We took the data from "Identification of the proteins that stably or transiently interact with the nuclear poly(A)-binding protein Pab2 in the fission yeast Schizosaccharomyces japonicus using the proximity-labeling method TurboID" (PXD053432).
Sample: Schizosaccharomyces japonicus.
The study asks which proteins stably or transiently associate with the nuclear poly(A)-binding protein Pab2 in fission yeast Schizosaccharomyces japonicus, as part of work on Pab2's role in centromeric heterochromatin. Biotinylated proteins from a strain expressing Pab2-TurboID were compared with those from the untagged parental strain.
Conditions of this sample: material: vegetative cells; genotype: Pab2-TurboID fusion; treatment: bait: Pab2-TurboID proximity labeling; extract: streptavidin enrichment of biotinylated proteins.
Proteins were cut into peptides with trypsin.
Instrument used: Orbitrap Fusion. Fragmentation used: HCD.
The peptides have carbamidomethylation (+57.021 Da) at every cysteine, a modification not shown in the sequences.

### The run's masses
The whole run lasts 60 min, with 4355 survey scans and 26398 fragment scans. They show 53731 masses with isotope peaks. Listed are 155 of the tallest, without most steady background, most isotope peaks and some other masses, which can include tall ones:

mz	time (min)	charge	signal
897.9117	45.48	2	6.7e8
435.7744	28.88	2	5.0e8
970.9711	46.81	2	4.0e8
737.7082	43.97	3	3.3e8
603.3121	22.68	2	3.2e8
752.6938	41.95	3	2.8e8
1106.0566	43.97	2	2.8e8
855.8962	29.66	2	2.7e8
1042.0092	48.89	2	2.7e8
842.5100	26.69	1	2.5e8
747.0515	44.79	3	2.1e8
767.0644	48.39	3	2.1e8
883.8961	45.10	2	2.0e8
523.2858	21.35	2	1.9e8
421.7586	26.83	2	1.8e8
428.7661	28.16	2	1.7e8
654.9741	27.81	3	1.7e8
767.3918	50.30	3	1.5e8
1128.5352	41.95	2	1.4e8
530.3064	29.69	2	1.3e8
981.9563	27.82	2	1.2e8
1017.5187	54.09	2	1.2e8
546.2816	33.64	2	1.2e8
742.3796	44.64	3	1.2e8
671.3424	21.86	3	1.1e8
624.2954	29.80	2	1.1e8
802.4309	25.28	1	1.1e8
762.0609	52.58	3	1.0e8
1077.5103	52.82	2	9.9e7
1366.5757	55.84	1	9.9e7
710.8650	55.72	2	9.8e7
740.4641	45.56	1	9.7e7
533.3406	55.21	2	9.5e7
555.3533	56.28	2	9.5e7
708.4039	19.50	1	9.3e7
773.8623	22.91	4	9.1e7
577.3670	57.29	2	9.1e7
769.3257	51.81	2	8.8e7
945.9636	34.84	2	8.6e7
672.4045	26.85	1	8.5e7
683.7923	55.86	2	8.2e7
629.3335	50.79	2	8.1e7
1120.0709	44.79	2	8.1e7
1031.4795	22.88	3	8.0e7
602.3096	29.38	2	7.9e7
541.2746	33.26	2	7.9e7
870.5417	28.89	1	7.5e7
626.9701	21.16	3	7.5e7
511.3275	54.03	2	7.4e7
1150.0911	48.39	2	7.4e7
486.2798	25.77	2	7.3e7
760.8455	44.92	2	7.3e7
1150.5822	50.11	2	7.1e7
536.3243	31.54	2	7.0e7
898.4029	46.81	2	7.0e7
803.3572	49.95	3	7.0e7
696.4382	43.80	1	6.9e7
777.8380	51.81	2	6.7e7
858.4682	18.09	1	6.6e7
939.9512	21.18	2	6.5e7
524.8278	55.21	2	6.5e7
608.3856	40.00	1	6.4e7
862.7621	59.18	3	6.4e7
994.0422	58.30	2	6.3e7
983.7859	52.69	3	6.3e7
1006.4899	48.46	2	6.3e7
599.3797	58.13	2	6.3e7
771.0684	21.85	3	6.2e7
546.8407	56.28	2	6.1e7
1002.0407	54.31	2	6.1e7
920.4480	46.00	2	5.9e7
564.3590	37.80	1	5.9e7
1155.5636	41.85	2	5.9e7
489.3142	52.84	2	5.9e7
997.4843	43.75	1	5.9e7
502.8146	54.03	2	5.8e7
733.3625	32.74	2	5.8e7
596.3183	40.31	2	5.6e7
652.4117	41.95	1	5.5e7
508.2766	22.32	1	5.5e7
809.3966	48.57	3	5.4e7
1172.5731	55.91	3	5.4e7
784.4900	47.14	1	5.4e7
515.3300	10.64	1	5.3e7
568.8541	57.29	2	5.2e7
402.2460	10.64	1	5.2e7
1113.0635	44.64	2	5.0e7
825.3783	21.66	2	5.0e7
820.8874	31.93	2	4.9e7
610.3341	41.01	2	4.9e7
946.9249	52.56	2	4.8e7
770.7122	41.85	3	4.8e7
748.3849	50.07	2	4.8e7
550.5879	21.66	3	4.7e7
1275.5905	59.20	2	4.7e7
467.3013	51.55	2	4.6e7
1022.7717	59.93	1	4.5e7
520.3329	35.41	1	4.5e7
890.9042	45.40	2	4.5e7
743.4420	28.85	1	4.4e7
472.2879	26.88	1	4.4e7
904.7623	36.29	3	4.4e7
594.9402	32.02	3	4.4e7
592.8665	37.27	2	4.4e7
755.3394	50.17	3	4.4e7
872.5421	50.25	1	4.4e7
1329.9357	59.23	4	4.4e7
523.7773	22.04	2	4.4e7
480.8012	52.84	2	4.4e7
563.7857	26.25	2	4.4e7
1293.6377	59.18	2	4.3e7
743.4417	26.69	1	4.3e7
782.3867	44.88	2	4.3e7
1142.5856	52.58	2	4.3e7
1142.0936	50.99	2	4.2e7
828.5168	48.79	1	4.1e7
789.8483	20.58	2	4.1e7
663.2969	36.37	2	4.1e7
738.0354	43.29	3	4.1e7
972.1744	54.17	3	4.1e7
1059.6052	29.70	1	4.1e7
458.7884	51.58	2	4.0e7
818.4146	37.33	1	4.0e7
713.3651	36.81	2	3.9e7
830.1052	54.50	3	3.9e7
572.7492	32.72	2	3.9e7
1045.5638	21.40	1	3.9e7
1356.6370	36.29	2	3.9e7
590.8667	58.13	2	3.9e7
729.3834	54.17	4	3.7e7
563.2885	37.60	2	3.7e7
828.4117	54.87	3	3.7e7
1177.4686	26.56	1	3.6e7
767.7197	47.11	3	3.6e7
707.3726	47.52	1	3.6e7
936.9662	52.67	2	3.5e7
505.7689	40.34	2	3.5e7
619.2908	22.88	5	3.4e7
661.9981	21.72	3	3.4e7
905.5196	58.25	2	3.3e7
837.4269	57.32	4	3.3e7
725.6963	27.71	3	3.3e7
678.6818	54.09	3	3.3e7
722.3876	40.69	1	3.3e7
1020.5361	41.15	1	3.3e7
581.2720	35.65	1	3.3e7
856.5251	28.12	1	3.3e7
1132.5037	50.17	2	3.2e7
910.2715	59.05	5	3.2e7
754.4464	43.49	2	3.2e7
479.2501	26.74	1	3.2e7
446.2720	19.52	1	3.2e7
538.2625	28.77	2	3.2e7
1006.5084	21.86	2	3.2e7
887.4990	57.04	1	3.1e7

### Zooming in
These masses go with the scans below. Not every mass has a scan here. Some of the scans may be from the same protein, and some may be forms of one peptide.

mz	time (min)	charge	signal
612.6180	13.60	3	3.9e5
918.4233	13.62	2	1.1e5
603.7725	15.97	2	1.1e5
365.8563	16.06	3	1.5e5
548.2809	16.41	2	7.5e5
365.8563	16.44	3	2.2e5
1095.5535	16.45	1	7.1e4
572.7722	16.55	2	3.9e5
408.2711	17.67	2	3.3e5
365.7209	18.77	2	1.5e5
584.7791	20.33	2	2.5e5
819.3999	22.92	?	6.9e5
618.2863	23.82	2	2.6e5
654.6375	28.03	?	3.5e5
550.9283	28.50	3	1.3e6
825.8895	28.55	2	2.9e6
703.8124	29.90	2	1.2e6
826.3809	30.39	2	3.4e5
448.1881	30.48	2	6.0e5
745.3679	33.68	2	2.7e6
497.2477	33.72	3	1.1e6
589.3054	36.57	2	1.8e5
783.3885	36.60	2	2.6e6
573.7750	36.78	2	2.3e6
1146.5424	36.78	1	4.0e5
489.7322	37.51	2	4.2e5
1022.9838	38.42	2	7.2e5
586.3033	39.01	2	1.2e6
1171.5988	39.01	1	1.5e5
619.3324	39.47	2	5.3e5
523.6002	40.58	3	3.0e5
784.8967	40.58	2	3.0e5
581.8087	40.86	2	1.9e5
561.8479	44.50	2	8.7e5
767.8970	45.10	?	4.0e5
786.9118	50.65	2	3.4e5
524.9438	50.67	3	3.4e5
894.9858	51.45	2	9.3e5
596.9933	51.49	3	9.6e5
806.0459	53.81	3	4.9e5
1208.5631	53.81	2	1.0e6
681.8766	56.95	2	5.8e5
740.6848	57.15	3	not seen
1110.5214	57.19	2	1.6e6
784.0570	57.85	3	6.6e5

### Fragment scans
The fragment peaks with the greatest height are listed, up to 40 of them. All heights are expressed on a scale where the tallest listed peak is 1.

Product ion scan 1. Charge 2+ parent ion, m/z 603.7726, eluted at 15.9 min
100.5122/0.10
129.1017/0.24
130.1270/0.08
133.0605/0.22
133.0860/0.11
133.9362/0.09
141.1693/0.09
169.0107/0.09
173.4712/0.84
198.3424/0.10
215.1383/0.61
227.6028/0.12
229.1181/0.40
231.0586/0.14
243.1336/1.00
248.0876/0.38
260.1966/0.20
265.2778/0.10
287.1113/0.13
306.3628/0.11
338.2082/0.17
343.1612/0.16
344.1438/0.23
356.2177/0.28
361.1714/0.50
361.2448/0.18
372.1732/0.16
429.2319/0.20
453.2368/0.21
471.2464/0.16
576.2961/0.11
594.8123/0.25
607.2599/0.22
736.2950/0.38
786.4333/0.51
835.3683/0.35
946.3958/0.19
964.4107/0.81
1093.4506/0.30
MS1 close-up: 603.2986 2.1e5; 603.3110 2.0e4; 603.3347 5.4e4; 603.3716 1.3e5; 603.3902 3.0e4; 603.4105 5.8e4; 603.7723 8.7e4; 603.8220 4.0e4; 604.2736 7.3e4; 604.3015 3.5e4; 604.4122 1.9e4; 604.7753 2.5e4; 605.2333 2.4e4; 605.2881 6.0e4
Candidate: IEEVEDESEK - 0.99
Protein: Hsp90-like protein (hsp90, B6JYK3)
Peaks accounted for:
mz,ion
607.2599,y5
736.2950,y6
835.3683,y7
964.4107,y8
1093.4506,y9
243.1336,b2
372.1732,b3
471.2464,b4
129.1017,y1-H2O
946.3958,y8-H2O
453.2368,b4-H2O
215.1383,a2
229.1181,internal EV
344.1438,internal VED

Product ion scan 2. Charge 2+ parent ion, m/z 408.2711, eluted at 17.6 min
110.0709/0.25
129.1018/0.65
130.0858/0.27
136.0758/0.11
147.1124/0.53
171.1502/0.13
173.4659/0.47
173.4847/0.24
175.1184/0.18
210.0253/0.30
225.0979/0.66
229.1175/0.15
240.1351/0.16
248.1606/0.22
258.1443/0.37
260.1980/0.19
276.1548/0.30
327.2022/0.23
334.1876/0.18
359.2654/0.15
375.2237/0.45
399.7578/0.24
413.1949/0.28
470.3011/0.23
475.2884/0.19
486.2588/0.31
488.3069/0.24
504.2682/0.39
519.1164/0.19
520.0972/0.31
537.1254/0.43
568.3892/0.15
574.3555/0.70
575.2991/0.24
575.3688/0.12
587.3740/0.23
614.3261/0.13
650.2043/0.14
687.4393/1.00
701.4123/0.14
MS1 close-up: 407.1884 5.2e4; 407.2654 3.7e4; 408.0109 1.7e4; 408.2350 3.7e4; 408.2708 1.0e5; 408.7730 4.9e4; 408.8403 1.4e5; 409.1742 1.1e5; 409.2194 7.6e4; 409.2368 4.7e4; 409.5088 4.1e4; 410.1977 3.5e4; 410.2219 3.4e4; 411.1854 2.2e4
Candidate: KLVNITK - 0.98
Protein: Hsp90-like protein (hsp90, B6JYK3)
Peaks accounted for:
mz,ion
147.1124,y1
248.1606,y2
475.2884,y4
574.3555,y5
687.4393,y6
129.1018,y1-H2O
130.0858,y1-NH3
399.7578,prec-NH3 2+
327.2022,internal LVN

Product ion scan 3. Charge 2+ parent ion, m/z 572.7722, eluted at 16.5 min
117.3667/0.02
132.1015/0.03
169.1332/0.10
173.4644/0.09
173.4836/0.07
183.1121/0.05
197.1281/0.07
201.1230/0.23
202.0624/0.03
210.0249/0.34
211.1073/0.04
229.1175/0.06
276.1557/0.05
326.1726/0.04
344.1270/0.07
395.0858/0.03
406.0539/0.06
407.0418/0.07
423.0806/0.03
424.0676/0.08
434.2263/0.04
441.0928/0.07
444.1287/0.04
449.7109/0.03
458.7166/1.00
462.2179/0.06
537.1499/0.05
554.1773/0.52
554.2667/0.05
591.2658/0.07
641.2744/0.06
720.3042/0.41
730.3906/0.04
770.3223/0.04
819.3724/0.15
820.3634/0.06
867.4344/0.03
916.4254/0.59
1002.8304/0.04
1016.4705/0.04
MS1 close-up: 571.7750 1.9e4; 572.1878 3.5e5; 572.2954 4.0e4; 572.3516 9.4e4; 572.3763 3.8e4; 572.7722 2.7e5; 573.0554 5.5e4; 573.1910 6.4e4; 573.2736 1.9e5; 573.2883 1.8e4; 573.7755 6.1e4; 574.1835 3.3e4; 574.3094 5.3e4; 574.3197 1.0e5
Candidate: EVPVEEGEEK - 0.99
Protein: Hsp90-like protein (hsp90, B6JYK3)
Peaks accounted for:
mz,ion
276.1557,y2
462.2179,y4
591.2658,y5
720.3042,y6
819.3724,y7
916.4254,y8
458.7166,y8 2+
229.1175,b2
326.1726,b3
449.7109,y8-H2O 2+
211.1073,b2-H2O
201.1230,a2
169.1332,internal VP-CO
197.1281,internal VP
641.2744,internal PVEEGE

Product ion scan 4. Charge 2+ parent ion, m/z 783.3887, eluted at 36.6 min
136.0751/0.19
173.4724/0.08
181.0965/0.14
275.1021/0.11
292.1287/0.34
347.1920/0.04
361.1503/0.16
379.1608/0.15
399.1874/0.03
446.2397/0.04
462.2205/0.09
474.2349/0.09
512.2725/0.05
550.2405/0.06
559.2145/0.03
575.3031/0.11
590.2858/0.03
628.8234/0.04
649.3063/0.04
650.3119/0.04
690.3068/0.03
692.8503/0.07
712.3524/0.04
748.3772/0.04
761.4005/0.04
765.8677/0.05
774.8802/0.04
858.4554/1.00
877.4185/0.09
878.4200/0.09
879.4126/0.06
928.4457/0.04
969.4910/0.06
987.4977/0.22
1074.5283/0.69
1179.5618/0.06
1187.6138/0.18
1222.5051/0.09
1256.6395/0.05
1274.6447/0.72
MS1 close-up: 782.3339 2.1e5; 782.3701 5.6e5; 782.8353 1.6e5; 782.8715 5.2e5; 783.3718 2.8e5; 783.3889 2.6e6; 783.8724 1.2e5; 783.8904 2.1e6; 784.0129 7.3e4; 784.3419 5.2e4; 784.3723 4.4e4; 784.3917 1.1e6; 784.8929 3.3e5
Candidate: YQSLSEPSVLDAEK - 0.99
Protein: Hsp90-like protein (hsp90, B6JYK3)
Peaks accounted for:
mz,ion
347.1920,y3
462.2205,y4
575.3031,y5
761.4005,y7
858.4554,y8
987.4977,y9
1074.5283,y10
1187.6138,y11
1274.6447,y12
292.1287,b2
379.1608,b3
969.4910,y9-H2O
1256.6395,y12-H2O
628.8234,y12-H2O 2+
692.8503,y13-H2O 2+
275.1021,b2-NH3
361.1503,b3-H2O
474.2349,b4-H2O
690.3068,b6-H2O
774.8802,prec-NH3 2+
512.2725,internal PSVLD
136.0751,imm Y

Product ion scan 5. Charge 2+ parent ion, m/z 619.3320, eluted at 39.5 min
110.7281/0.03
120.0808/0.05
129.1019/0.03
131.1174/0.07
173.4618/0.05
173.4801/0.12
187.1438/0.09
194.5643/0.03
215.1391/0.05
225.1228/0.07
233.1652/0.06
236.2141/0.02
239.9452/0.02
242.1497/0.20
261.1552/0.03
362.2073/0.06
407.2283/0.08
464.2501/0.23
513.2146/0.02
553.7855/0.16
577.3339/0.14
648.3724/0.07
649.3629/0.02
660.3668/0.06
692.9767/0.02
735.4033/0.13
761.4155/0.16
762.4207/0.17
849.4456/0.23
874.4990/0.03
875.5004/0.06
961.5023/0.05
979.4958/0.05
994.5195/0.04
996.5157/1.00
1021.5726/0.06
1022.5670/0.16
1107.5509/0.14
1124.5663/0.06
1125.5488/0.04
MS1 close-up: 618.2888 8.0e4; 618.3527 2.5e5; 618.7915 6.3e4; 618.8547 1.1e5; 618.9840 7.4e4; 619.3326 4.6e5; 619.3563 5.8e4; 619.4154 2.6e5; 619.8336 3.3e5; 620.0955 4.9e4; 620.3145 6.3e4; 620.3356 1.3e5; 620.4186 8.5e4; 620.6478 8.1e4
Candidate: IQFNSALGPYK - 0.99
Protein: Glutamate dehydrogenase (gdh1, B6K3S5)
Peaks accounted for:
mz,ion
407.2283,y3
464.2501,y4
577.3339,y5
648.3724,y6
735.4033,y7
849.4456,y8
996.5157,y9
1124.5663,y10
242.1497,b2
129.1019,y1-H2O
979.4958,y9-NH3
1107.5509,y10-NH3
553.7855,y10-H2O 2+
225.1228,b2-NH3
120.0808,imm F

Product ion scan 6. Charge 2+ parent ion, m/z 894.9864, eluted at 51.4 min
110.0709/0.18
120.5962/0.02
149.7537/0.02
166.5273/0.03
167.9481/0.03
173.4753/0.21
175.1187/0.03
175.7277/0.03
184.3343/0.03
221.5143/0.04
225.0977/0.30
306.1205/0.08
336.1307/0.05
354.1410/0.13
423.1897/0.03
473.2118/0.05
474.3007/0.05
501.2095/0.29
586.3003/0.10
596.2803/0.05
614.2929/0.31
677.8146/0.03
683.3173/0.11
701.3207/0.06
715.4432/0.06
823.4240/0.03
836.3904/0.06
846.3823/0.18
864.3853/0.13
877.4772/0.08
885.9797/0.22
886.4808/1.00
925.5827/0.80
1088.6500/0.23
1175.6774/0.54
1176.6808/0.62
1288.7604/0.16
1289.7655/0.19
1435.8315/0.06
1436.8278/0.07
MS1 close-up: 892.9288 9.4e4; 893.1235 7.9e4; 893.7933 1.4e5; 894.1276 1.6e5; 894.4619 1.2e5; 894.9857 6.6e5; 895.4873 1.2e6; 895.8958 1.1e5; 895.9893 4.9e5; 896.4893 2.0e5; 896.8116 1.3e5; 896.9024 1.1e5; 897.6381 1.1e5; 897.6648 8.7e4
Candidate: HSEFISYPIQLVVTR - 0.99
Protein: Hsp90-like protein (hsp90, B6JYK3)
Peaks accounted for:
mz,ion
175.1187,y1
474.3007,y4
715.4432,y6
925.5827,y8
1088.6500,y9
1175.6774,y10
1288.7604,y11
1435.8315,y12
225.0977,b2
354.1410,b3
501.2095,b4
614.2929,b5
701.3207,b6
864.3853,b7
336.1307,b3-H2O
596.2803,b5-H2O
683.3173,b6-H2O
846.3823,b7-H2O
473.2118,a4
586.3003,a5
836.3904,a7
885.9797,prec-H2O 2+
886.4808,prec-NH3 2+
110.0709,imm H
1176.6808,y10 iso1
1289.7655,y11 iso1
1436.8278,y12 iso1

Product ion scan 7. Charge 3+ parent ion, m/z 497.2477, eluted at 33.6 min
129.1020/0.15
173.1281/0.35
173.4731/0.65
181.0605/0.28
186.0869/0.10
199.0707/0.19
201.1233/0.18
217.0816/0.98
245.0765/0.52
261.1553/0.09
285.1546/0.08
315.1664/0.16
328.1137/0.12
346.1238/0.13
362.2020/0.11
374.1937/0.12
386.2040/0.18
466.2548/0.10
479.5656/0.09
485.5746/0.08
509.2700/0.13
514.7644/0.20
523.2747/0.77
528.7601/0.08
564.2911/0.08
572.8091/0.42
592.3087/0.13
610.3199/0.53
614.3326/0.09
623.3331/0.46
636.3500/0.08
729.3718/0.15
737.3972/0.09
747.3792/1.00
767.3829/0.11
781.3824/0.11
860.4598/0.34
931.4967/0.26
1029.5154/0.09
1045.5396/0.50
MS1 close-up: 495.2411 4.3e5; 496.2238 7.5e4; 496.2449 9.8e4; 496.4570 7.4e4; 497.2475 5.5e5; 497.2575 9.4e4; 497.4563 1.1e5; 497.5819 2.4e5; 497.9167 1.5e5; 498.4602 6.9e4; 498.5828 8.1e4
Candidate: DETVNAIHTFTNK - 0.99
Protein: GTPase activating protein (SJAG_03268, B6K3S7)
Peaks accounted for:
mz,ion
261.1553,y2
362.2020,y3
509.2700,y4
610.3199,y5
747.3792,y6
374.1937,y6 2+
860.4598,y7
931.4967,y8
466.2548,y8 2+
1045.5396,y9
523.2747,y9 2+
572.8091,y10 2+
623.3331,y11 2+
245.0765,b2
346.1238,b3
129.1020,y1-H2O
592.3087,y5-H2O
729.3718,y6-H2O
514.7644,y9-NH3 2+
564.2911,y10-NH3 2+
614.3326,y11-H2O 2+
328.1137,b3-H2O
217.0816,a2
173.1281,internal TV-CO
186.0869,internal NA
201.1233,internal TV
285.1546,internal VNA
315.1664,internal TVN
386.2040,internal TVNA

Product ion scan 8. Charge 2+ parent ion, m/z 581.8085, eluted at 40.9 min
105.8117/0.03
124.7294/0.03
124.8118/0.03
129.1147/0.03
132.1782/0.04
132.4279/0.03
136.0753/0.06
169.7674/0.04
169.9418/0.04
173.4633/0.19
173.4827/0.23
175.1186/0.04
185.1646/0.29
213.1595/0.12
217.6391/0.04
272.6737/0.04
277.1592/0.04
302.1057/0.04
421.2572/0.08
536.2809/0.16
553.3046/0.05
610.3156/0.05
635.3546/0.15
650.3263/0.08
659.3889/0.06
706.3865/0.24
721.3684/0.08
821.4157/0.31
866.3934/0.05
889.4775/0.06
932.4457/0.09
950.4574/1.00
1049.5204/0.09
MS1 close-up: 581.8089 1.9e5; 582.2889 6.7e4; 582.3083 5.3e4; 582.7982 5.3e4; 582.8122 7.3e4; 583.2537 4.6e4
Candidate: LVEDAVDFVR - 0.99
Protein: 26S proteasome regulatory subunit RPN2 (rpn2, B6K5W2)
Peaks accounted for:
mz,ion
175.1186,y1
421.2572,y3
536.2809,y4
635.3546,y5
706.3865,y6
821.4157,y7
950.4574,y8
1049.5204,y9
213.1595,b2
932.4457,y8-H2O
185.1646,a2
129.1147,imm R

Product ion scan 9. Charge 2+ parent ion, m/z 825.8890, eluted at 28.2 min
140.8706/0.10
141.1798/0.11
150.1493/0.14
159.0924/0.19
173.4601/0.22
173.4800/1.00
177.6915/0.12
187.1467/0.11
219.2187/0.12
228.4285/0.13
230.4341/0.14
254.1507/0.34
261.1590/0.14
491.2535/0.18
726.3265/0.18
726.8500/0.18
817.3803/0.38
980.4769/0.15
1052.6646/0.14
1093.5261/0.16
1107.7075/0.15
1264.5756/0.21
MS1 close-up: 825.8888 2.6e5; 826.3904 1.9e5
Candidate: SLWGNNSTTQATENK - 0.85
Protein: GTPase activating protein (SJAG_03268, B6K3S7)
Peaks accounted for:
mz,ion
261.1590,y2
491.2535,y4
1093.5261,y10
1264.5756,y12
817.3803,prec-NH3 2+
159.0924,imm W

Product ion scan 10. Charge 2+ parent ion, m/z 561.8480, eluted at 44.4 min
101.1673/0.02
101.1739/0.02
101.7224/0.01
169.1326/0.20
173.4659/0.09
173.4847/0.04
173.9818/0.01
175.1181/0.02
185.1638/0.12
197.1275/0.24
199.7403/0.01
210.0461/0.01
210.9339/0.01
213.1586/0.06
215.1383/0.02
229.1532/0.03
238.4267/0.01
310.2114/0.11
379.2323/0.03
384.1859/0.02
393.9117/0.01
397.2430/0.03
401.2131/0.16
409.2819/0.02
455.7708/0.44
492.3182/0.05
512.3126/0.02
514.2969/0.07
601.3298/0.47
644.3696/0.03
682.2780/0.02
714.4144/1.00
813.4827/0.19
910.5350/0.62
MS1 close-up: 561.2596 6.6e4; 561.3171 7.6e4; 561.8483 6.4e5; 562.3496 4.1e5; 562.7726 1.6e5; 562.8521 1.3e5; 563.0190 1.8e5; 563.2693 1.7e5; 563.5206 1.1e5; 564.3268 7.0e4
Candidate: VLPVISIPER - 0.99
Protein: Glutamate dehydrogenase (gdh1, B6K3S5)
Peaks accounted for:
mz,ion
175.1181,y1
401.2131,y3
514.2969,y4
601.3298,y5
714.4144,y6
813.4827,y7
910.5350,y8
455.7708,y8 2+
512.3126,y9 2+
213.1586,b2
310.2114,b3
409.2819,b4
384.1859,y3-NH3
185.1638,a2
169.1326,internal PV-CO
197.1275,internal PV
397.2430,internal PVIS

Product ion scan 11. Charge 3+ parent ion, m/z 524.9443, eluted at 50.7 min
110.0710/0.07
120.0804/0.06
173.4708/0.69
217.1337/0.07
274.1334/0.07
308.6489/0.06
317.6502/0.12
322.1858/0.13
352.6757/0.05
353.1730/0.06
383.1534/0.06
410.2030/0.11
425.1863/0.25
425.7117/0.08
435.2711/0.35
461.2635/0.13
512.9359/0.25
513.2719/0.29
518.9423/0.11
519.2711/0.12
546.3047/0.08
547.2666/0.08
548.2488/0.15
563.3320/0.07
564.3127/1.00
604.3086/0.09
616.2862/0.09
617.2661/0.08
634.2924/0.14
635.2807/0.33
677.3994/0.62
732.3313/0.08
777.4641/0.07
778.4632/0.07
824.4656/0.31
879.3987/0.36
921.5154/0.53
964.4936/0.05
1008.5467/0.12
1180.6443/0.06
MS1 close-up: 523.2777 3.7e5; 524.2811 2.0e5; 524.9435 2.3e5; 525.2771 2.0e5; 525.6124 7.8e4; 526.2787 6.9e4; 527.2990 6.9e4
Candidate: QAVEHSPFLEIFR - 0.99
Protein: Hsp90-like protein (hsp90, B6JYK3)
Peaks accounted for:
mz,ion
322.1858,y2
435.2711,y3
564.3127,y4
677.3994,y5
824.4656,y6
921.5154,y7
461.2635,y7 2+
1008.5467,y8
546.3047,y4-H2O
410.2030,b4-H2O
547.2666,b5-H2O
548.2488,b5-NH3
274.1334,b5-H2O 2+
634.2924,b6-H2O
635.2807,b6-NH3
317.6502,b6-H2O 2+
732.3313,b7-NH3
879.3987,b8-NH3
518.9423,prec-H2O 3+
519.2711,prec-NH3 3+
110.0710,imm H
120.0804,imm F

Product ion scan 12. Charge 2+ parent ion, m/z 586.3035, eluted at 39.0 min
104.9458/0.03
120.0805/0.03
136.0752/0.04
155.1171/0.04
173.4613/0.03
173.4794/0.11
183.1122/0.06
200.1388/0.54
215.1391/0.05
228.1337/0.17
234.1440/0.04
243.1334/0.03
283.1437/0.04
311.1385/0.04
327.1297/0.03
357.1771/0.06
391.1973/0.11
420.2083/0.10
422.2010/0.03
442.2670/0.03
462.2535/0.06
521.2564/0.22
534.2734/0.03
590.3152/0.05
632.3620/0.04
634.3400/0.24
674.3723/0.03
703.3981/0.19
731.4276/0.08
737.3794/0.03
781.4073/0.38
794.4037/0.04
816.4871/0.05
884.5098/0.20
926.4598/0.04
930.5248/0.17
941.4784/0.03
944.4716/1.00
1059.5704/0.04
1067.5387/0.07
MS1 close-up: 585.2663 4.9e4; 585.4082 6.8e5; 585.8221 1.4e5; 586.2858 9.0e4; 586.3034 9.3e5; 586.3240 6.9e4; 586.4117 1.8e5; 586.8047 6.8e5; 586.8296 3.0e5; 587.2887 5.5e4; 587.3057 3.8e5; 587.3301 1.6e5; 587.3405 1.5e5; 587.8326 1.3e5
Candidate: NIYFITGESK - 0.99
Protein: Hsp90-like protein (hsp90, B6JYK3)
Peaks accounted for:
mz,ion
234.1440,y2
420.2083,y4
521.2564,y5
634.3400,y6
781.4073,y7
944.4716,y8
228.1337,b2
391.1973,b3
926.4598,y8-H2O
200.1388,a2
215.1391,internal IT
283.1437,internal YF-CO
311.1385,internal YF
120.0805,imm F
136.0752,imm Y

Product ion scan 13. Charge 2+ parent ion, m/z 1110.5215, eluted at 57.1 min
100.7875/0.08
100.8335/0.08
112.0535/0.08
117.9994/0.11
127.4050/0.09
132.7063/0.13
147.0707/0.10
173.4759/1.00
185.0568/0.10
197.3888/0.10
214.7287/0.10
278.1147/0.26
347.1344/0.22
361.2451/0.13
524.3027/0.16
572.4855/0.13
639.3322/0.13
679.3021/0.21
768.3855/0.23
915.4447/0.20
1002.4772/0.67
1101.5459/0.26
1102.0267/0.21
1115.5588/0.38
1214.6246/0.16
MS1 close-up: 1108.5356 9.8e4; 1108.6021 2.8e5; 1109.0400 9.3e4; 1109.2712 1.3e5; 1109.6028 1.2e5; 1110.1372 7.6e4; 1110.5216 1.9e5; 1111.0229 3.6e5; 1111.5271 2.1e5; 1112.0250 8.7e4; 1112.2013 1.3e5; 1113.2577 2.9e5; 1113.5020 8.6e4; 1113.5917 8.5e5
Candidate: YNSLNSPDDVISFEDYITK - 0.99
Protein: Hsp90-like protein (hsp90, B6JYK3)
Peaks accounted for:
mz,ion
361.2451,y3
524.3027,y4
639.3322,y5
768.3855,y6
915.4447,y7
1002.4772,y8
1115.5588,y9
1214.6246,y10
278.1147,b2
679.3021,b6
347.1344,b3-H2O

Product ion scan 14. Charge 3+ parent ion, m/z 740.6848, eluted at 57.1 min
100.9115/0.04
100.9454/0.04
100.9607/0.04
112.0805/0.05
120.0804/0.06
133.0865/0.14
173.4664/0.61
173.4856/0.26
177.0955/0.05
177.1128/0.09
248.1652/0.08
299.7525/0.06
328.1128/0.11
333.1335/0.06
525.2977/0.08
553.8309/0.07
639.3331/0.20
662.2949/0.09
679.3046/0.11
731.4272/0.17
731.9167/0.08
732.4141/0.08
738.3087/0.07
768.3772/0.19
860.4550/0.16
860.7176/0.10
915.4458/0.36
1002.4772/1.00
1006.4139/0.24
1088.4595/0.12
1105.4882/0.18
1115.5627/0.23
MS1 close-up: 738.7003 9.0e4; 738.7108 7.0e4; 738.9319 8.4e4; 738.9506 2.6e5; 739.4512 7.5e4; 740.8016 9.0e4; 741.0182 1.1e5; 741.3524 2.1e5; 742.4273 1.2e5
Same neutral mass as scan 13, in a different charge state and at about the same time. Shared peaks include scan 13's b6, y5, y6, y7, y8 and y9.
Candidate: YNSLNSPDDVISFEDYITK - 0.90
Protein: Hsp90-like protein (hsp90, B6JYK3)
Peaks accounted for:
mz,ion
639.3331,y5
768.3772,y6
915.4458,y7
1002.4772,y8
1115.5627,y9
679.3046,b6
1006.4139,b9
1105.4882,b10
1088.4595,b10-NH3
328.1128,internal PDD
120.0804,imm F

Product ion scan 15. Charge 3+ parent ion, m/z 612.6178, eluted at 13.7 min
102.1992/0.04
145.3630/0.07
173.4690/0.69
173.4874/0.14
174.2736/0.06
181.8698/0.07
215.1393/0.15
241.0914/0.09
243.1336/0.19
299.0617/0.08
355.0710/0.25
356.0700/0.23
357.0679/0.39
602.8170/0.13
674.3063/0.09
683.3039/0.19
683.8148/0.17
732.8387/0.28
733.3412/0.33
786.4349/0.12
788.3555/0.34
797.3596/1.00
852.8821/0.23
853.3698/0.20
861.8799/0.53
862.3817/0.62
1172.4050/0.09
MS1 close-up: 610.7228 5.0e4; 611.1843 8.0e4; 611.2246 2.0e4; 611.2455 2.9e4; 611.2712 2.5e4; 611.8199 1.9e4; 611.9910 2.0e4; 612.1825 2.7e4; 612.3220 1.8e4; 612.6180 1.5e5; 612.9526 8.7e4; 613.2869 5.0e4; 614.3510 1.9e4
Candidate: IEEVEDESEKKDEEK - 0.90
Protein: Hsp90-like protein (hsp90, B6JYK3)
Peaks accounted for:
mz,ion
683.3039,y11 2+
732.8387,y12 2+
797.3596,y13 2+
861.8799,y14 2+
243.1336,b2
788.3555,y13-H2O 2+
852.8821,y14-H2O 2+
853.3698,y14-NH3 2+
215.1393,a2
733.3412,y12 2+ iso1
862.3817,y14 2+ iso1

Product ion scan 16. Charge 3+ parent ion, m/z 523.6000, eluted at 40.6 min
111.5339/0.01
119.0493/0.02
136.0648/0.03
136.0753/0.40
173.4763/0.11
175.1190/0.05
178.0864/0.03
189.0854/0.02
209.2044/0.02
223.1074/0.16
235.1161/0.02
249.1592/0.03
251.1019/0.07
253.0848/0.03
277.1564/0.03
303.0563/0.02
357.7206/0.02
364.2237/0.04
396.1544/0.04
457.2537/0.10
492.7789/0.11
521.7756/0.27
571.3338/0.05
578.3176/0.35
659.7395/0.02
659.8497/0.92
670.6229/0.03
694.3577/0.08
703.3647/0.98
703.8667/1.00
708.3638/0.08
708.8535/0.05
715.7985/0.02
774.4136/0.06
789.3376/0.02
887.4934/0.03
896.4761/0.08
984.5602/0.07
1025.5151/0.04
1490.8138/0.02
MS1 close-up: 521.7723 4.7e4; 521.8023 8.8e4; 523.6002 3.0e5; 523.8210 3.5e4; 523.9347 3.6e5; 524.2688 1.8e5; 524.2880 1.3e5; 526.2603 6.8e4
Candidate: YSYLEGERPWIR - 0.99
Protein: Glutamate dehydrogenase (gdh1, B6K3S5)
Peaks accounted for:
mz,ion
175.1190,y1
571.3338,y4
364.2237,y5 2+
457.2537,y7 2+
521.7756,y8 2+
578.3176,y9 2+
659.8497,y10 2+
703.3647,y11 2+
251.1019,b2
896.4761,y7-NH3
1025.5151,y8-NH3
694.3577,y11-H2O 2+
396.1544,b3-H2O
223.1074,a2
249.1592,internal YL-CO
277.1564,internal YL
136.0753,imm Y
703.8667,y11 2+ iso1

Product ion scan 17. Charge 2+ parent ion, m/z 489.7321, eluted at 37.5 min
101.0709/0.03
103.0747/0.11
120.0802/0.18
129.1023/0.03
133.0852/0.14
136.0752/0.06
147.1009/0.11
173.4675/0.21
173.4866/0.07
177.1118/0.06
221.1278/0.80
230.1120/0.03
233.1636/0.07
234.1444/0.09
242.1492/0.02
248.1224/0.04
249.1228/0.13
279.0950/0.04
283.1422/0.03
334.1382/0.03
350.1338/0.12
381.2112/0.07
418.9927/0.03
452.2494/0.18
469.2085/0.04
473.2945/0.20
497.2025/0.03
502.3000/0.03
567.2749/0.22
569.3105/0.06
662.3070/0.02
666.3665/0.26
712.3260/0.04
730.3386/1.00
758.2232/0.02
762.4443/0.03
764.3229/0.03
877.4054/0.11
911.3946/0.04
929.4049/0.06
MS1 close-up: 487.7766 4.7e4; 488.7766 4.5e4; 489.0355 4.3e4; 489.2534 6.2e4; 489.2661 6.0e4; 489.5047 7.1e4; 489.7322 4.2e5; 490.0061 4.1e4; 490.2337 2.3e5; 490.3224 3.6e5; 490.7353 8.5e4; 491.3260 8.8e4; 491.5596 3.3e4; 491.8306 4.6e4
Candidate: TFYDAFSK - 0.99
Protein: Hsp90-like protein (hsp90, B6JYK3)
Peaks accounted for:
mz,ion
234.1444,y2
381.2112,y3
452.2494,y4
567.2749,y5
730.3386,y6
877.4054,y7
249.1228,b2
129.1023,y1-H2O
712.3260,y6-H2O
221.1278,a2
279.0950,internal YD
334.1382,internal DAF
350.1338,internal YDA
497.2025,internal FYDA
120.0802,imm F
136.0752,imm Y

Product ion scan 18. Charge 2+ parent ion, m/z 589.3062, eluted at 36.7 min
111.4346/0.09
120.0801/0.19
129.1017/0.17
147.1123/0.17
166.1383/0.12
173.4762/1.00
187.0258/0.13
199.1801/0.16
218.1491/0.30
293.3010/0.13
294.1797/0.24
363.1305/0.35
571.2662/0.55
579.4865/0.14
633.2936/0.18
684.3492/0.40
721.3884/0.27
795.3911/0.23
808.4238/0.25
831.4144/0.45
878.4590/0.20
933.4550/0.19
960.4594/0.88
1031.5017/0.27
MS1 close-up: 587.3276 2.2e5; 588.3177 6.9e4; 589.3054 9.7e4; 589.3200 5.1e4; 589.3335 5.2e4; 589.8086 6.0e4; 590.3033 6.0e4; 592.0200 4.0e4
Candidate: RAPMDLFEAK - 0.99
Protein: Hsp90-like protein (hsp90, B6JYK3)
Peaks accounted for:
mz,ion
147.1123,y1
218.1491,y2
571.2662,b5
684.3492,b6
831.4144,b7
960.4594,b8
1031.5017,b9
129.1017,y1-H2O
120.0801,imm F

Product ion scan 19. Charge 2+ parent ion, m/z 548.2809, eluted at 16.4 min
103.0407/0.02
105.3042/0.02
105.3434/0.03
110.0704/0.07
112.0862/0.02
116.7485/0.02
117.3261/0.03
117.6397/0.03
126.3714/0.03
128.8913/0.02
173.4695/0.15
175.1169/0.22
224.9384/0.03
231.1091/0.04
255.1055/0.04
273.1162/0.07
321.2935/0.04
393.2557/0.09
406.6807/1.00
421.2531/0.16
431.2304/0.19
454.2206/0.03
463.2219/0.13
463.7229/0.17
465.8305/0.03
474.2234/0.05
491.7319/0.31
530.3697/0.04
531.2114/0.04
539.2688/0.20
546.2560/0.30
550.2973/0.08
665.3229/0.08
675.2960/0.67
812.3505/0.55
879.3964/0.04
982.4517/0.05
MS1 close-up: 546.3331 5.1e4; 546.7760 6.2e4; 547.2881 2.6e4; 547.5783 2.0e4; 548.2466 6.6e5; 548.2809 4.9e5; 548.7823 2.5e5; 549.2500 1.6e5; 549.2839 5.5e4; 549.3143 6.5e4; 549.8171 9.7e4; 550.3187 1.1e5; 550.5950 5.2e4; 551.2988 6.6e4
Candidate: LGIHEDAANR - 0.99
Protein: Hsp90-like protein (hsp90, B6JYK3)
Peaks accounted for:
mz,ion
175.1169,y1
431.2304,y4
546.2560,y5
675.2960,y6
812.3505,y7
406.6807,y7 2+
463.2219,y8 2+
982.4517,y9
491.7319,y9 2+
421.2531,b4
665.3229,b6
454.2206,y8-H2O 2+
393.2557,a4
539.2688,prec-H2O 2+
110.0704,imm H
112.0862,imm R-NH3

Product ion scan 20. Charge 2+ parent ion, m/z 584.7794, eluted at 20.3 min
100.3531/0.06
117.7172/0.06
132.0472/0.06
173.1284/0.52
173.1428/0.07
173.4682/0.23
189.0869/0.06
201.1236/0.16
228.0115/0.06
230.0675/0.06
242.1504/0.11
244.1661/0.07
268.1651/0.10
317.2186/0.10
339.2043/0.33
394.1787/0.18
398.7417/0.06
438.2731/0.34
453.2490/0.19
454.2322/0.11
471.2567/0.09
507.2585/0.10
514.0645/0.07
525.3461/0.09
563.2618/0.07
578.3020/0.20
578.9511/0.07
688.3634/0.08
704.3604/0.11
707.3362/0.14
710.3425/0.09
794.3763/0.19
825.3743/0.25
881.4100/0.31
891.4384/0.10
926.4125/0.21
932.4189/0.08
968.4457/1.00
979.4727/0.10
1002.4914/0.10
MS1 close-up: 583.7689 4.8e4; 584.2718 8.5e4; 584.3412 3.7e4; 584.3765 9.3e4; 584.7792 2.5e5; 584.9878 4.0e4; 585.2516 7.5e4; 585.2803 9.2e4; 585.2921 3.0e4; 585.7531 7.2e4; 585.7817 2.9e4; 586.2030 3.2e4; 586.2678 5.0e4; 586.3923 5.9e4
Candidate: SLSSSEALCSK - 0.99
Protein: Glutamate dehydrogenase (gdh1, B6K3S5)
Peaks accounted for:
mz,ion
394.1787,y3
507.2585,y4
578.3020,y5
707.3362,y6
794.3763,y7
881.4100,y8
968.4457,y9
201.1236,b2
173.1284,a2

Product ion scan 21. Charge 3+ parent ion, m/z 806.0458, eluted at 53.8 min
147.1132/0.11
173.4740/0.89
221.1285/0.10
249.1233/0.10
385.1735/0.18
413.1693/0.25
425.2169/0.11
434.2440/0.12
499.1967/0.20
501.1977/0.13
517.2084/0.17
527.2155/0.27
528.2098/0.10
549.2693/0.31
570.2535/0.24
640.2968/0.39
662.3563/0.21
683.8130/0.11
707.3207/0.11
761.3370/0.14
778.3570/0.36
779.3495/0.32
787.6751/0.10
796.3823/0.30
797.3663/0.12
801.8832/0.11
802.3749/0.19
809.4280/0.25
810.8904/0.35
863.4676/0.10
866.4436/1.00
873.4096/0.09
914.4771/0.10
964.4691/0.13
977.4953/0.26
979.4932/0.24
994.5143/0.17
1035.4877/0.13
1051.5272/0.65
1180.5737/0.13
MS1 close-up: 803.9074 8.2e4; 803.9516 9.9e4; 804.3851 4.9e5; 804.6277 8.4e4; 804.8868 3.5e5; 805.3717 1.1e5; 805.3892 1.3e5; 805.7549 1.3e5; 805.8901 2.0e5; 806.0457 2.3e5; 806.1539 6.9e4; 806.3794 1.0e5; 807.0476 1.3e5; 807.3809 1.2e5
Candidate: FTGFGNTAPAASNEGQGFLDTWK - 0.99
Protein: GTPase activating protein (SJAG_03268, B6K3S7)
Peaks accounted for:
mz,ion
147.1132,y1
434.2440,y3
549.2693,y4
662.3563,y5
809.4280,y6
866.4436,y7
994.5143,y8
1051.5272,y9
1180.5737,y10
810.8904,y15 2+
249.1233,b2
796.3823,b8
964.4691,b10
1035.4877,b11
425.2169,y7-NH3 2+
977.4953,y8-NH3
801.8832,y15-H2O 2+
802.3749,y15-NH3 2+
707.3207,b7-H2O
778.3570,b8-H2O
779.3495,b8-NH3
221.1285,a2
570.2535,internal PAASNE

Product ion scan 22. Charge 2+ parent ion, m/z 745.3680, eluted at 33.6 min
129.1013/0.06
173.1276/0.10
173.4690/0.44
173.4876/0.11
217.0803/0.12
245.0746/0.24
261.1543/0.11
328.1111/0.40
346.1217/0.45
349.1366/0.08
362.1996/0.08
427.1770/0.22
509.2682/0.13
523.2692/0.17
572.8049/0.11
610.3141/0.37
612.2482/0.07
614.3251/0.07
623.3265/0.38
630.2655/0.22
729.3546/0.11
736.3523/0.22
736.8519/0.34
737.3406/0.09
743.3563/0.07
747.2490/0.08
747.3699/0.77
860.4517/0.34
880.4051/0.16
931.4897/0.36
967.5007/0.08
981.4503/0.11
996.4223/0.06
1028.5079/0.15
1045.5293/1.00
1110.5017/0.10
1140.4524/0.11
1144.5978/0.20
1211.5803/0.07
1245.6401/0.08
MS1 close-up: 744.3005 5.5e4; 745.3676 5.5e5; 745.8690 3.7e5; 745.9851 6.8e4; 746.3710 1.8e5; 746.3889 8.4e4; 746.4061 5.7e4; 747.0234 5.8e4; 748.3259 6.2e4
The same neutral mass as scan 7, in a different charge state and at about the same time. The peaks in common include that scan's y5, y6, y7, y8, y9, y9 2+, y10 2+ and y11 2+.
Candidate: DETVNAIHTFTNK - 0.99
Protein: GTPase activating protein (SJAG_03268, B6K3S7)
Peaks accounted for:
mz,ion
261.1543,y2
362.1996,y3
509.2682,y4
610.3141,y5
747.3699,y6
860.4517,y7
931.4897,y8
1045.5293,y9
523.2692,y9 2+
1144.5978,y10
572.8049,y10 2+
1245.6401,y11
623.3265,y11 2+
245.0746,b2
346.1217,b3
630.2655,b6
743.3563,b7
880.4051,b8
981.4503,b9
129.1013,y1-H2O
729.3546,y6-H2O
1028.5079,y9-NH3
614.3251,y11-H2O 2+
328.1111,b3-H2O
427.1770,b4-H2O
612.2482,b6-H2O
1110.5017,b10-H2O
217.0803,a2
736.3523,prec-H2O 2+
736.8519,prec-NH3 2+

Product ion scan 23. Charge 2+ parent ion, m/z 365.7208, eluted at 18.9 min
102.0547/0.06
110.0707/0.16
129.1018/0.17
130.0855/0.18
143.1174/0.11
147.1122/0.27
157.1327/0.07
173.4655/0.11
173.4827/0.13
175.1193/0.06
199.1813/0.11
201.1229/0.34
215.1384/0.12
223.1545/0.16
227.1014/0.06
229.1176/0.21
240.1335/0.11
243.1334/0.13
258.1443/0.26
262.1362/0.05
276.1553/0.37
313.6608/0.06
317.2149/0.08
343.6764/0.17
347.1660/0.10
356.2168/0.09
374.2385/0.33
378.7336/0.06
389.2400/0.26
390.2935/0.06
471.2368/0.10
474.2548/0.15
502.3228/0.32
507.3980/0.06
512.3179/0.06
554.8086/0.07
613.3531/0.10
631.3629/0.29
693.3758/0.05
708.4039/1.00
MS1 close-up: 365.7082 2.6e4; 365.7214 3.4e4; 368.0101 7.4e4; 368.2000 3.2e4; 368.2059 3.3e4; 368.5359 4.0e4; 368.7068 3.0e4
Candidate: unidentified

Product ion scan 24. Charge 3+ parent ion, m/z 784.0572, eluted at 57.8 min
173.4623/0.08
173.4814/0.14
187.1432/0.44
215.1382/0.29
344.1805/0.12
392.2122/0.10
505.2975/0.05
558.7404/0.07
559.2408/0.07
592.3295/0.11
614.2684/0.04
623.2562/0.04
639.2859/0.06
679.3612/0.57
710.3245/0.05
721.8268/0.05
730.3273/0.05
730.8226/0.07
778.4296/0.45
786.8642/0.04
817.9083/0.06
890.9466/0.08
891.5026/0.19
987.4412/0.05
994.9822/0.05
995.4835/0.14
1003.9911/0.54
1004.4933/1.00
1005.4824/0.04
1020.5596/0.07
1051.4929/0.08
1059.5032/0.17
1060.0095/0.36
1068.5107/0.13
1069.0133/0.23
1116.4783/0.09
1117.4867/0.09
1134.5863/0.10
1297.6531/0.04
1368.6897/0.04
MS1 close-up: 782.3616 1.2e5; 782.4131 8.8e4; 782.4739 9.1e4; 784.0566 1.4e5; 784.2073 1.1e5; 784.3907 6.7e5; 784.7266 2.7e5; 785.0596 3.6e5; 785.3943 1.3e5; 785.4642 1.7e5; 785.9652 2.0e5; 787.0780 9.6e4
Candidate: TLEPEFHQAYNELVSSLGTSK - 0.99
Protein: Glutamate dehydrogenase (gdh1, B6K3S5)
Peaks accounted for:
mz,ion
392.2122,y4
505.2975,y5
592.3295,y6
679.3612,y7
778.4296,y8
891.5026,y9
1020.5596,y10
1134.5863,y11
1297.6531,y12
1368.6897,y13
890.9466,y16 2+
1003.9911,y18 2+
1068.5107,y19 2+
215.1382,b2
344.1805,b3
730.3273,b12 2+
786.8642,b13 2+
994.9822,y18-H2O 2+
995.4835,y18-NH3 2+
1059.5032,y19-H2O 2+
1060.0095,y19-NH3 2+
187.1432,a2
639.2859,internal PEFHQ
710.3245,internal PEFHQA
730.8226,b12 2+ iso1
1004.4933,y18 2+ iso1
1069.0133,y19 2+ iso1

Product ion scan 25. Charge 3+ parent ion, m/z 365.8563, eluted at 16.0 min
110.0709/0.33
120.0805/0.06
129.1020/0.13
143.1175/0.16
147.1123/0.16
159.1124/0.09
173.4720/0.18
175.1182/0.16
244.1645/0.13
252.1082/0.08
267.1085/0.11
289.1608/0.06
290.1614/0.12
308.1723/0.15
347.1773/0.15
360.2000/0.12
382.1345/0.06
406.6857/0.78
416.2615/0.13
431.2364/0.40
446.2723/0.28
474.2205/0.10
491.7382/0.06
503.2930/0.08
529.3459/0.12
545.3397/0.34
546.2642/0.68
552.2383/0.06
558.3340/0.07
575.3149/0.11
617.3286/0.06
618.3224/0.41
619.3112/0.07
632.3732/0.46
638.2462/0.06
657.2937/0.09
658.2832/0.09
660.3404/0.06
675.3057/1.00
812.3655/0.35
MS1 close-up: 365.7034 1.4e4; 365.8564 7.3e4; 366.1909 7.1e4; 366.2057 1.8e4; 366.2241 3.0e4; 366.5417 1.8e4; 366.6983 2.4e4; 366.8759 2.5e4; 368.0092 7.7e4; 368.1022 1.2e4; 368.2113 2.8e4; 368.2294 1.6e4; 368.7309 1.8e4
Same neutral mass as scan 19, in a different charge state and at about the same time. Shared peaks include scan 19's y1, y4, y5, y6, y7, y7 2+ and y9 2+.
Candidate: LGIHEDAANR - 0.99
Protein: Hsp90-like protein (hsp90, B6JYK3)
Peaks accounted for:
mz,ion
175.1182,y1
289.1608,y2
360.2000,y3
431.2364,y4
546.2642,y5
675.3057,y6
812.3655,y7
406.6857,y7 2+
491.7382,y9 2+
657.2937,y6-H2O
658.2832,y6-NH3
143.1175,a2
267.1085,internal HE
308.1723,internal GIH
382.1345,internal HED
110.0709,imm H

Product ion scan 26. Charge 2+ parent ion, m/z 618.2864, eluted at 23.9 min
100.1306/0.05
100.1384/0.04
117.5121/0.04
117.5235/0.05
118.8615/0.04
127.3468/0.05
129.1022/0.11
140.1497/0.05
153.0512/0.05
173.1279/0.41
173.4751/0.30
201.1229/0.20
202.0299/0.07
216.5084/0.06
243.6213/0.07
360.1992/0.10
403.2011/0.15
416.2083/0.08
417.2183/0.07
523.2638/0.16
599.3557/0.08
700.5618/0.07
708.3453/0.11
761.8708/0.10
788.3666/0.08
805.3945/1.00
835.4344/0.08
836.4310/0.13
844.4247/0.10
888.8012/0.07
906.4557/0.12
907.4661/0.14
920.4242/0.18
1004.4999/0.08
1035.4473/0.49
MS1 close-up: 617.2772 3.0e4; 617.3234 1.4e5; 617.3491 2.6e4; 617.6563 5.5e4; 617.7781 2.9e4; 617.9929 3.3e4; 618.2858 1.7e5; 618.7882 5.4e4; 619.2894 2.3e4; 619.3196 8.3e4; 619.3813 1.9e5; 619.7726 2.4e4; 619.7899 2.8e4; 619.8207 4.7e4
Candidate: SLDDPNAYANR - 0.99
Protein: Hsp90-like protein (hsp90, B6JYK3)
Peaks accounted for:
mz,ion
360.1992,y3
523.2638,y4
708.3453,y6
805.3945,y7
403.2011,y7 2+
920.4242,y8
1035.4473,y9
201.1229,b2
788.3666,y7-NH3
173.1279,a2

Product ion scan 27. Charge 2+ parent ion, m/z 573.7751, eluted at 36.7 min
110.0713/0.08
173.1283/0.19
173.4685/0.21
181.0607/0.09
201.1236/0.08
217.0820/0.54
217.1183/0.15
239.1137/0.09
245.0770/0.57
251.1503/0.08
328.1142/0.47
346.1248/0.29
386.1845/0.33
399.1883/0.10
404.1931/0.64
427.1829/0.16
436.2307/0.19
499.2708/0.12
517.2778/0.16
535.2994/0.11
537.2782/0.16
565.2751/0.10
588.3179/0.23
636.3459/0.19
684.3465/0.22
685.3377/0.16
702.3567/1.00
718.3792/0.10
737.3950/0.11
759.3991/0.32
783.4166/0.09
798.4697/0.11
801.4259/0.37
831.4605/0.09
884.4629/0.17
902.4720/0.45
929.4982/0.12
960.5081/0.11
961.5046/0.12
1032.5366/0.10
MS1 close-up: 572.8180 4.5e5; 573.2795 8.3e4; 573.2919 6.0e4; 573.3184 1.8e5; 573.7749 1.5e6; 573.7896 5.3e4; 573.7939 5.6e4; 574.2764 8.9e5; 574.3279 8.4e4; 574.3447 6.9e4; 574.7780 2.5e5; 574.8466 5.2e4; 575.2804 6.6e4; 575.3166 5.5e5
Relative to scan 7, the neutral mass is about 343.19 Da lighter. Recurring here: that scan's b2 and b3. Shifted by that mass: that scan's y6 to 404.1931 (y3 here), y7 to 517.2778 (y4 here), y8 to 588.3179 (y5 here), y9 to 702.3567 (y6 here).
Candidate: DETVNAIHTF - 0.99
Protein: GTPase activating protein (SJAG_03268, B6K3S7)
Peaks accounted for:
mz,ion
404.1931,y3
517.2778,y4
588.3179,y5
702.3567,y6
801.4259,y7
902.4720,y8
245.0770,b2
346.1248,b3
386.1845,y3-H2O
499.2708,y4-H2O
684.3465,y6-H2O
685.3377,y6-NH3
783.4166,y7-H2O
884.4629,y8-H2O
328.1142,b3-H2O
427.1829,b4-H2O
217.0820,a2
173.1283,internal TV-CO
201.1236,internal TV
239.1137,internal HT
251.1503,internal IH
436.2307,internal NAIH
110.0713,imm H

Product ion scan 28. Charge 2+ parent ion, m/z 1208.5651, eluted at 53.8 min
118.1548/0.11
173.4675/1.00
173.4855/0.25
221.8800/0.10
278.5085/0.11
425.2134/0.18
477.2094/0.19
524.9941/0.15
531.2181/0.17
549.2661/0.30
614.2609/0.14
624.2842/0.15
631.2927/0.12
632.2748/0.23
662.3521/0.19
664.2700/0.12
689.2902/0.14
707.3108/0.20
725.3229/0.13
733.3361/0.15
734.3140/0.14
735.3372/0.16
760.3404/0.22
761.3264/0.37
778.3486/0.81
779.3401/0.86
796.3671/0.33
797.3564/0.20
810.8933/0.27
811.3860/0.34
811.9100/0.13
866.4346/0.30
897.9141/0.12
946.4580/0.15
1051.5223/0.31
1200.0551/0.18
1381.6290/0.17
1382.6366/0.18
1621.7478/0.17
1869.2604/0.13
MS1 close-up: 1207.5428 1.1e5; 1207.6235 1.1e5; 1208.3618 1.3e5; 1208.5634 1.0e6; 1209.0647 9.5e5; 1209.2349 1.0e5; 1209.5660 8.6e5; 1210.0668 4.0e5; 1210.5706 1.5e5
The same neutral mass as scan 21, at another charge and at about the same time. Shared peaks include scan 21's b8, y4, y5, y7, y9 and y15 2+.
Candidate: FTGFGNTAPAASNEGQGFLDTWK - 0.90
Protein: GTPase activating protein (SJAG_03268, B6K3S7)
Peaks accounted for:
mz,ion
549.2661,y4
662.3521,y5
866.4346,y7
1051.5223,y9
1381.6290,y12
810.8933,y15 2+
624.2842,b6
725.3229,b7
796.3671,b8
707.3108,b7-H2O
778.3486,b8-H2O
779.3401,b8-NH3
946.4580,b10-H2O
1200.0551,prec-NH3 2+
1382.6366,y12 iso1

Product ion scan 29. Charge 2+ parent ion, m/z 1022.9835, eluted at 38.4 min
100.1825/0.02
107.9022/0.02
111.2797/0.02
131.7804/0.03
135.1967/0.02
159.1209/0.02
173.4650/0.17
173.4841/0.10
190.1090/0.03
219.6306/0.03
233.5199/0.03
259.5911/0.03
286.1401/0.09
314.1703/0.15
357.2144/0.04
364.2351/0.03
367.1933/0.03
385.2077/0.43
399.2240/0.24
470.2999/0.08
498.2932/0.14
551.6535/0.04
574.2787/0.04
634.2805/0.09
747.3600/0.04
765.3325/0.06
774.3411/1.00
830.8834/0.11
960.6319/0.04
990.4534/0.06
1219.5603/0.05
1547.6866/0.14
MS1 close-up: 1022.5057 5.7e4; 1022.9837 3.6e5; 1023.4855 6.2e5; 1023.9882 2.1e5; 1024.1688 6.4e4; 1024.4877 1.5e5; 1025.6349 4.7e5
Candidate: VDVAIPCATQNEISGDEAR - 0.90
Protein: Glutamate dehydrogenase (gdh1, B6K3S5)
Peaks accounted for:
mz,ion
634.2805,y6
747.3600,y7
990.4534,y9
1219.5603,y11
1547.6866,y14
774.3411,y14 2+
830.8834,y15 2+
314.1703,b3
385.2077,b4
498.2932,b5
765.3325,y14-H2O 2+
367.1933,b4-H2O
357.2144,a4
470.2999,a5
286.1401,internal DVA
399.2240,internal DVAI

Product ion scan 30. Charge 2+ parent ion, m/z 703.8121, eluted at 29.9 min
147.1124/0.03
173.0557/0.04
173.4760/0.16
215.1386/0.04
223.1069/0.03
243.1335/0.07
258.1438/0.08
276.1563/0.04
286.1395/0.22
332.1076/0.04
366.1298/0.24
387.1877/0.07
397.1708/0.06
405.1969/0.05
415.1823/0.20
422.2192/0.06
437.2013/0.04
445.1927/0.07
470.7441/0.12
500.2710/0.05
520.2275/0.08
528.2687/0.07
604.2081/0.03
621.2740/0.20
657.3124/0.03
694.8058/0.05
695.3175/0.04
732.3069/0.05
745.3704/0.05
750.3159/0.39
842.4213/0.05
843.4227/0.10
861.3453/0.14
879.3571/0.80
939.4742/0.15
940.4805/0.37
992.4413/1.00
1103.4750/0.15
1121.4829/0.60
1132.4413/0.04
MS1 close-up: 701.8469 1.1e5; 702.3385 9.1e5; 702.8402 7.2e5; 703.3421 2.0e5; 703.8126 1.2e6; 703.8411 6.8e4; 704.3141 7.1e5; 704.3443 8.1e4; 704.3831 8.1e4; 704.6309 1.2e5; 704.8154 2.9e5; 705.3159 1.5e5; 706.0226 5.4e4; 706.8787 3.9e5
Candidate: DGLELEETDEEK - 0.99
Protein: Hsp90-like protein (hsp90, B6JYK3)
Peaks accounted for:
mz,ion
147.1124,y1
276.1563,y2
405.1969,y3
520.2275,y4
621.2740,y5
750.3159,y6
879.3571,y7
992.4413,y8
1121.4829,y9
173.0557,b2
286.1395,b3
415.1823,b4
528.2687,b5
657.3124,b6
387.1877,y3-H2O
732.3069,y6-H2O
861.3453,y7-H2O
1103.4750,y9-H2O
397.1708,b4-H2O
258.1438,a3
500.2710,a5
694.8058,prec-H2O 2+
215.1386,internal LE-CO
243.1335,internal LE

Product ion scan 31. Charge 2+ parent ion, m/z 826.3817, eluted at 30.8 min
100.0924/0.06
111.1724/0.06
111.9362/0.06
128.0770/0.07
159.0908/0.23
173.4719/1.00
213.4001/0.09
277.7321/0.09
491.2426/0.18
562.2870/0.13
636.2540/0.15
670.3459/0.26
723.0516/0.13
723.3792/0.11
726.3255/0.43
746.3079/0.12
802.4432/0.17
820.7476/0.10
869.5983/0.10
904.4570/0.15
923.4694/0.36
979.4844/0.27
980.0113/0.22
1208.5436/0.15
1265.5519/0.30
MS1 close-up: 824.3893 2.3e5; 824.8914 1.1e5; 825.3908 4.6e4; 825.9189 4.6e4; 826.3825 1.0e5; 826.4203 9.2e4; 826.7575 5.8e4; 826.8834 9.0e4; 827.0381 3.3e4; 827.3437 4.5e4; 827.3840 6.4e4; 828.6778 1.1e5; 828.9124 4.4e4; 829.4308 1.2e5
Candidate: SLWGNN[Deamidated]STTQATENK - 0.45; or SLWGN[Deamidated]NSTTQATENK - 0.45
The site of the modification is ambiguous.
Protein: GTPase activating protein (SJAG_03268, B6K3S7)
Peaks accounted for (first sequence):
mz,ion
491.2426,y4
562.2870,y5
979.4844,y9
1208.5436,y11
1265.5519,y12
726.3255,y13 2+
159.0908,imm W

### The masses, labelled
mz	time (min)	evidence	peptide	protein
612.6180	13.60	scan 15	IEEVEDESEKKDEEK	hsp90
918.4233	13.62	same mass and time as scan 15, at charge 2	IEEVEDESEKKDEEK	hsp90
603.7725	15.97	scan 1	IEEVEDESEK	hsp90
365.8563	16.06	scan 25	LGIHEDAANR	hsp90
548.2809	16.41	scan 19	LGIHEDAANR	hsp90
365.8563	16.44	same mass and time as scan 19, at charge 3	LGIHEDAANR	hsp90
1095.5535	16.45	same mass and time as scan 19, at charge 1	LGIHEDAANR	hsp90
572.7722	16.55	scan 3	EVPVEEGEEK	hsp90
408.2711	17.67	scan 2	KLVNITK	hsp90
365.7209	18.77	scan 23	unknown	-
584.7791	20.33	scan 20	SLSSSEALCSK	gdh1
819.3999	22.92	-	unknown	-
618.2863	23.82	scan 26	SLDDPNAYANR	hsp90
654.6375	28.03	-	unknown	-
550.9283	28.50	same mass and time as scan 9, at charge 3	SLWGNNSTTQATENK	GTPase activating protein (B6K3S7)
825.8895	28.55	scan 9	SLWGNNSTTQATENK	GTPase activating protein (B6K3S7)
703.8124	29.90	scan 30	DGLELEETDEEK	hsp90
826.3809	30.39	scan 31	SLWGNN[Deamidated]STTQATENK (site uncertain)	GTPase activating protein (B6K3S7)
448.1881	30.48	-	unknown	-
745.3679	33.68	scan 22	DETVNAIHTFTNK	GTPase activating protein (B6K3S7)
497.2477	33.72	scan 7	DETVNAIHTFTNK	GTPase activating protein (B6K3S7)
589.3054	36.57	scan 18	RAPMDLFEAK	hsp90
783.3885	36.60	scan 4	YQSLSEPSVLDAEK	hsp90
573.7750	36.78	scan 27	DETVNAIHTF	GTPase activating protein (B6K3S7)
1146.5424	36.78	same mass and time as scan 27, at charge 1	DETVNAIHTF	GTPase activating protein (B6K3S7)
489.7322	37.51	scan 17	TFYDAFSK	hsp90
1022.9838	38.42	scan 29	VDVAIPCATQNEISGDEAR	gdh1
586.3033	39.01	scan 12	NIYFITGESK	hsp90
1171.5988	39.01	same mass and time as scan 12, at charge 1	NIYFITGESK	hsp90
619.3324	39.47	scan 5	IQFNSALGPYK	gdh1
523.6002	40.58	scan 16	YSYLEGERPWIR	gdh1
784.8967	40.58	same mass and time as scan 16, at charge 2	YSYLEGERPWIR	gdh1
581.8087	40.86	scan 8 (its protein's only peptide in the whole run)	LVEDAVDFVR	rpn2 (rests on one peptide)
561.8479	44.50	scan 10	VLPVISIPER	gdh1
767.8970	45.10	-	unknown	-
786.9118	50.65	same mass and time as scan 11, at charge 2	QAVEHSPFLEIFR	hsp90
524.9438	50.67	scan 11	QAVEHSPFLEIFR	hsp90
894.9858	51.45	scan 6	HSEFISYPIQLVVTR	hsp90
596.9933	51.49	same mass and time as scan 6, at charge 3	HSEFISYPIQLVVTR	hsp90
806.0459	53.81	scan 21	FTGFGNTAPAASNEGQGFLDTWK	GTPase activating protein (B6K3S7)
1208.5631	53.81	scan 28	FTGFGNTAPAASNEGQGFLDTWK	GTPase activating protein (B6K3S7)
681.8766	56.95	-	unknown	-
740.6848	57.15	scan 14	YNSLNSPDDVISFEDYITK	hsp90
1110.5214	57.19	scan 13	YNSLNSPDDVISFEDYITK	hsp90
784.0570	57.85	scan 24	TLEPEFHQAYNELVSSLGTSK	gdh1

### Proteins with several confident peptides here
- Scans 1, 2, 3, 4, 6, 11, 12, 13, 14, 15, 17, 18, 19, 25, 26 and 30: 14 peptides of Hsp90-like protein (hsp90, B6JYK3). These scans cover residues 47-60, 197-211, 216-225, 237-251, 322-331, 412-419, 423-432, 441-459, 466-488, 516-534 and 654-664 of its 705 residues.
- Scans 5, 10, 16, 20, 24 and 29: 6 peptides of Glutamate dehydrogenase (gdh1, B6K3S5). These scans cover residues 7-27, 38-47, 70-80, 284-306 and 310-328 of its 454 residues.
- Scans 7, 9, 21, 22, 27, 28 and 31: 4 peptides of GTPase activating protein (SJAG_03268, B6K3S7). These scans cover residues 184-206, 250-262 and 276-290 of its 305 residues.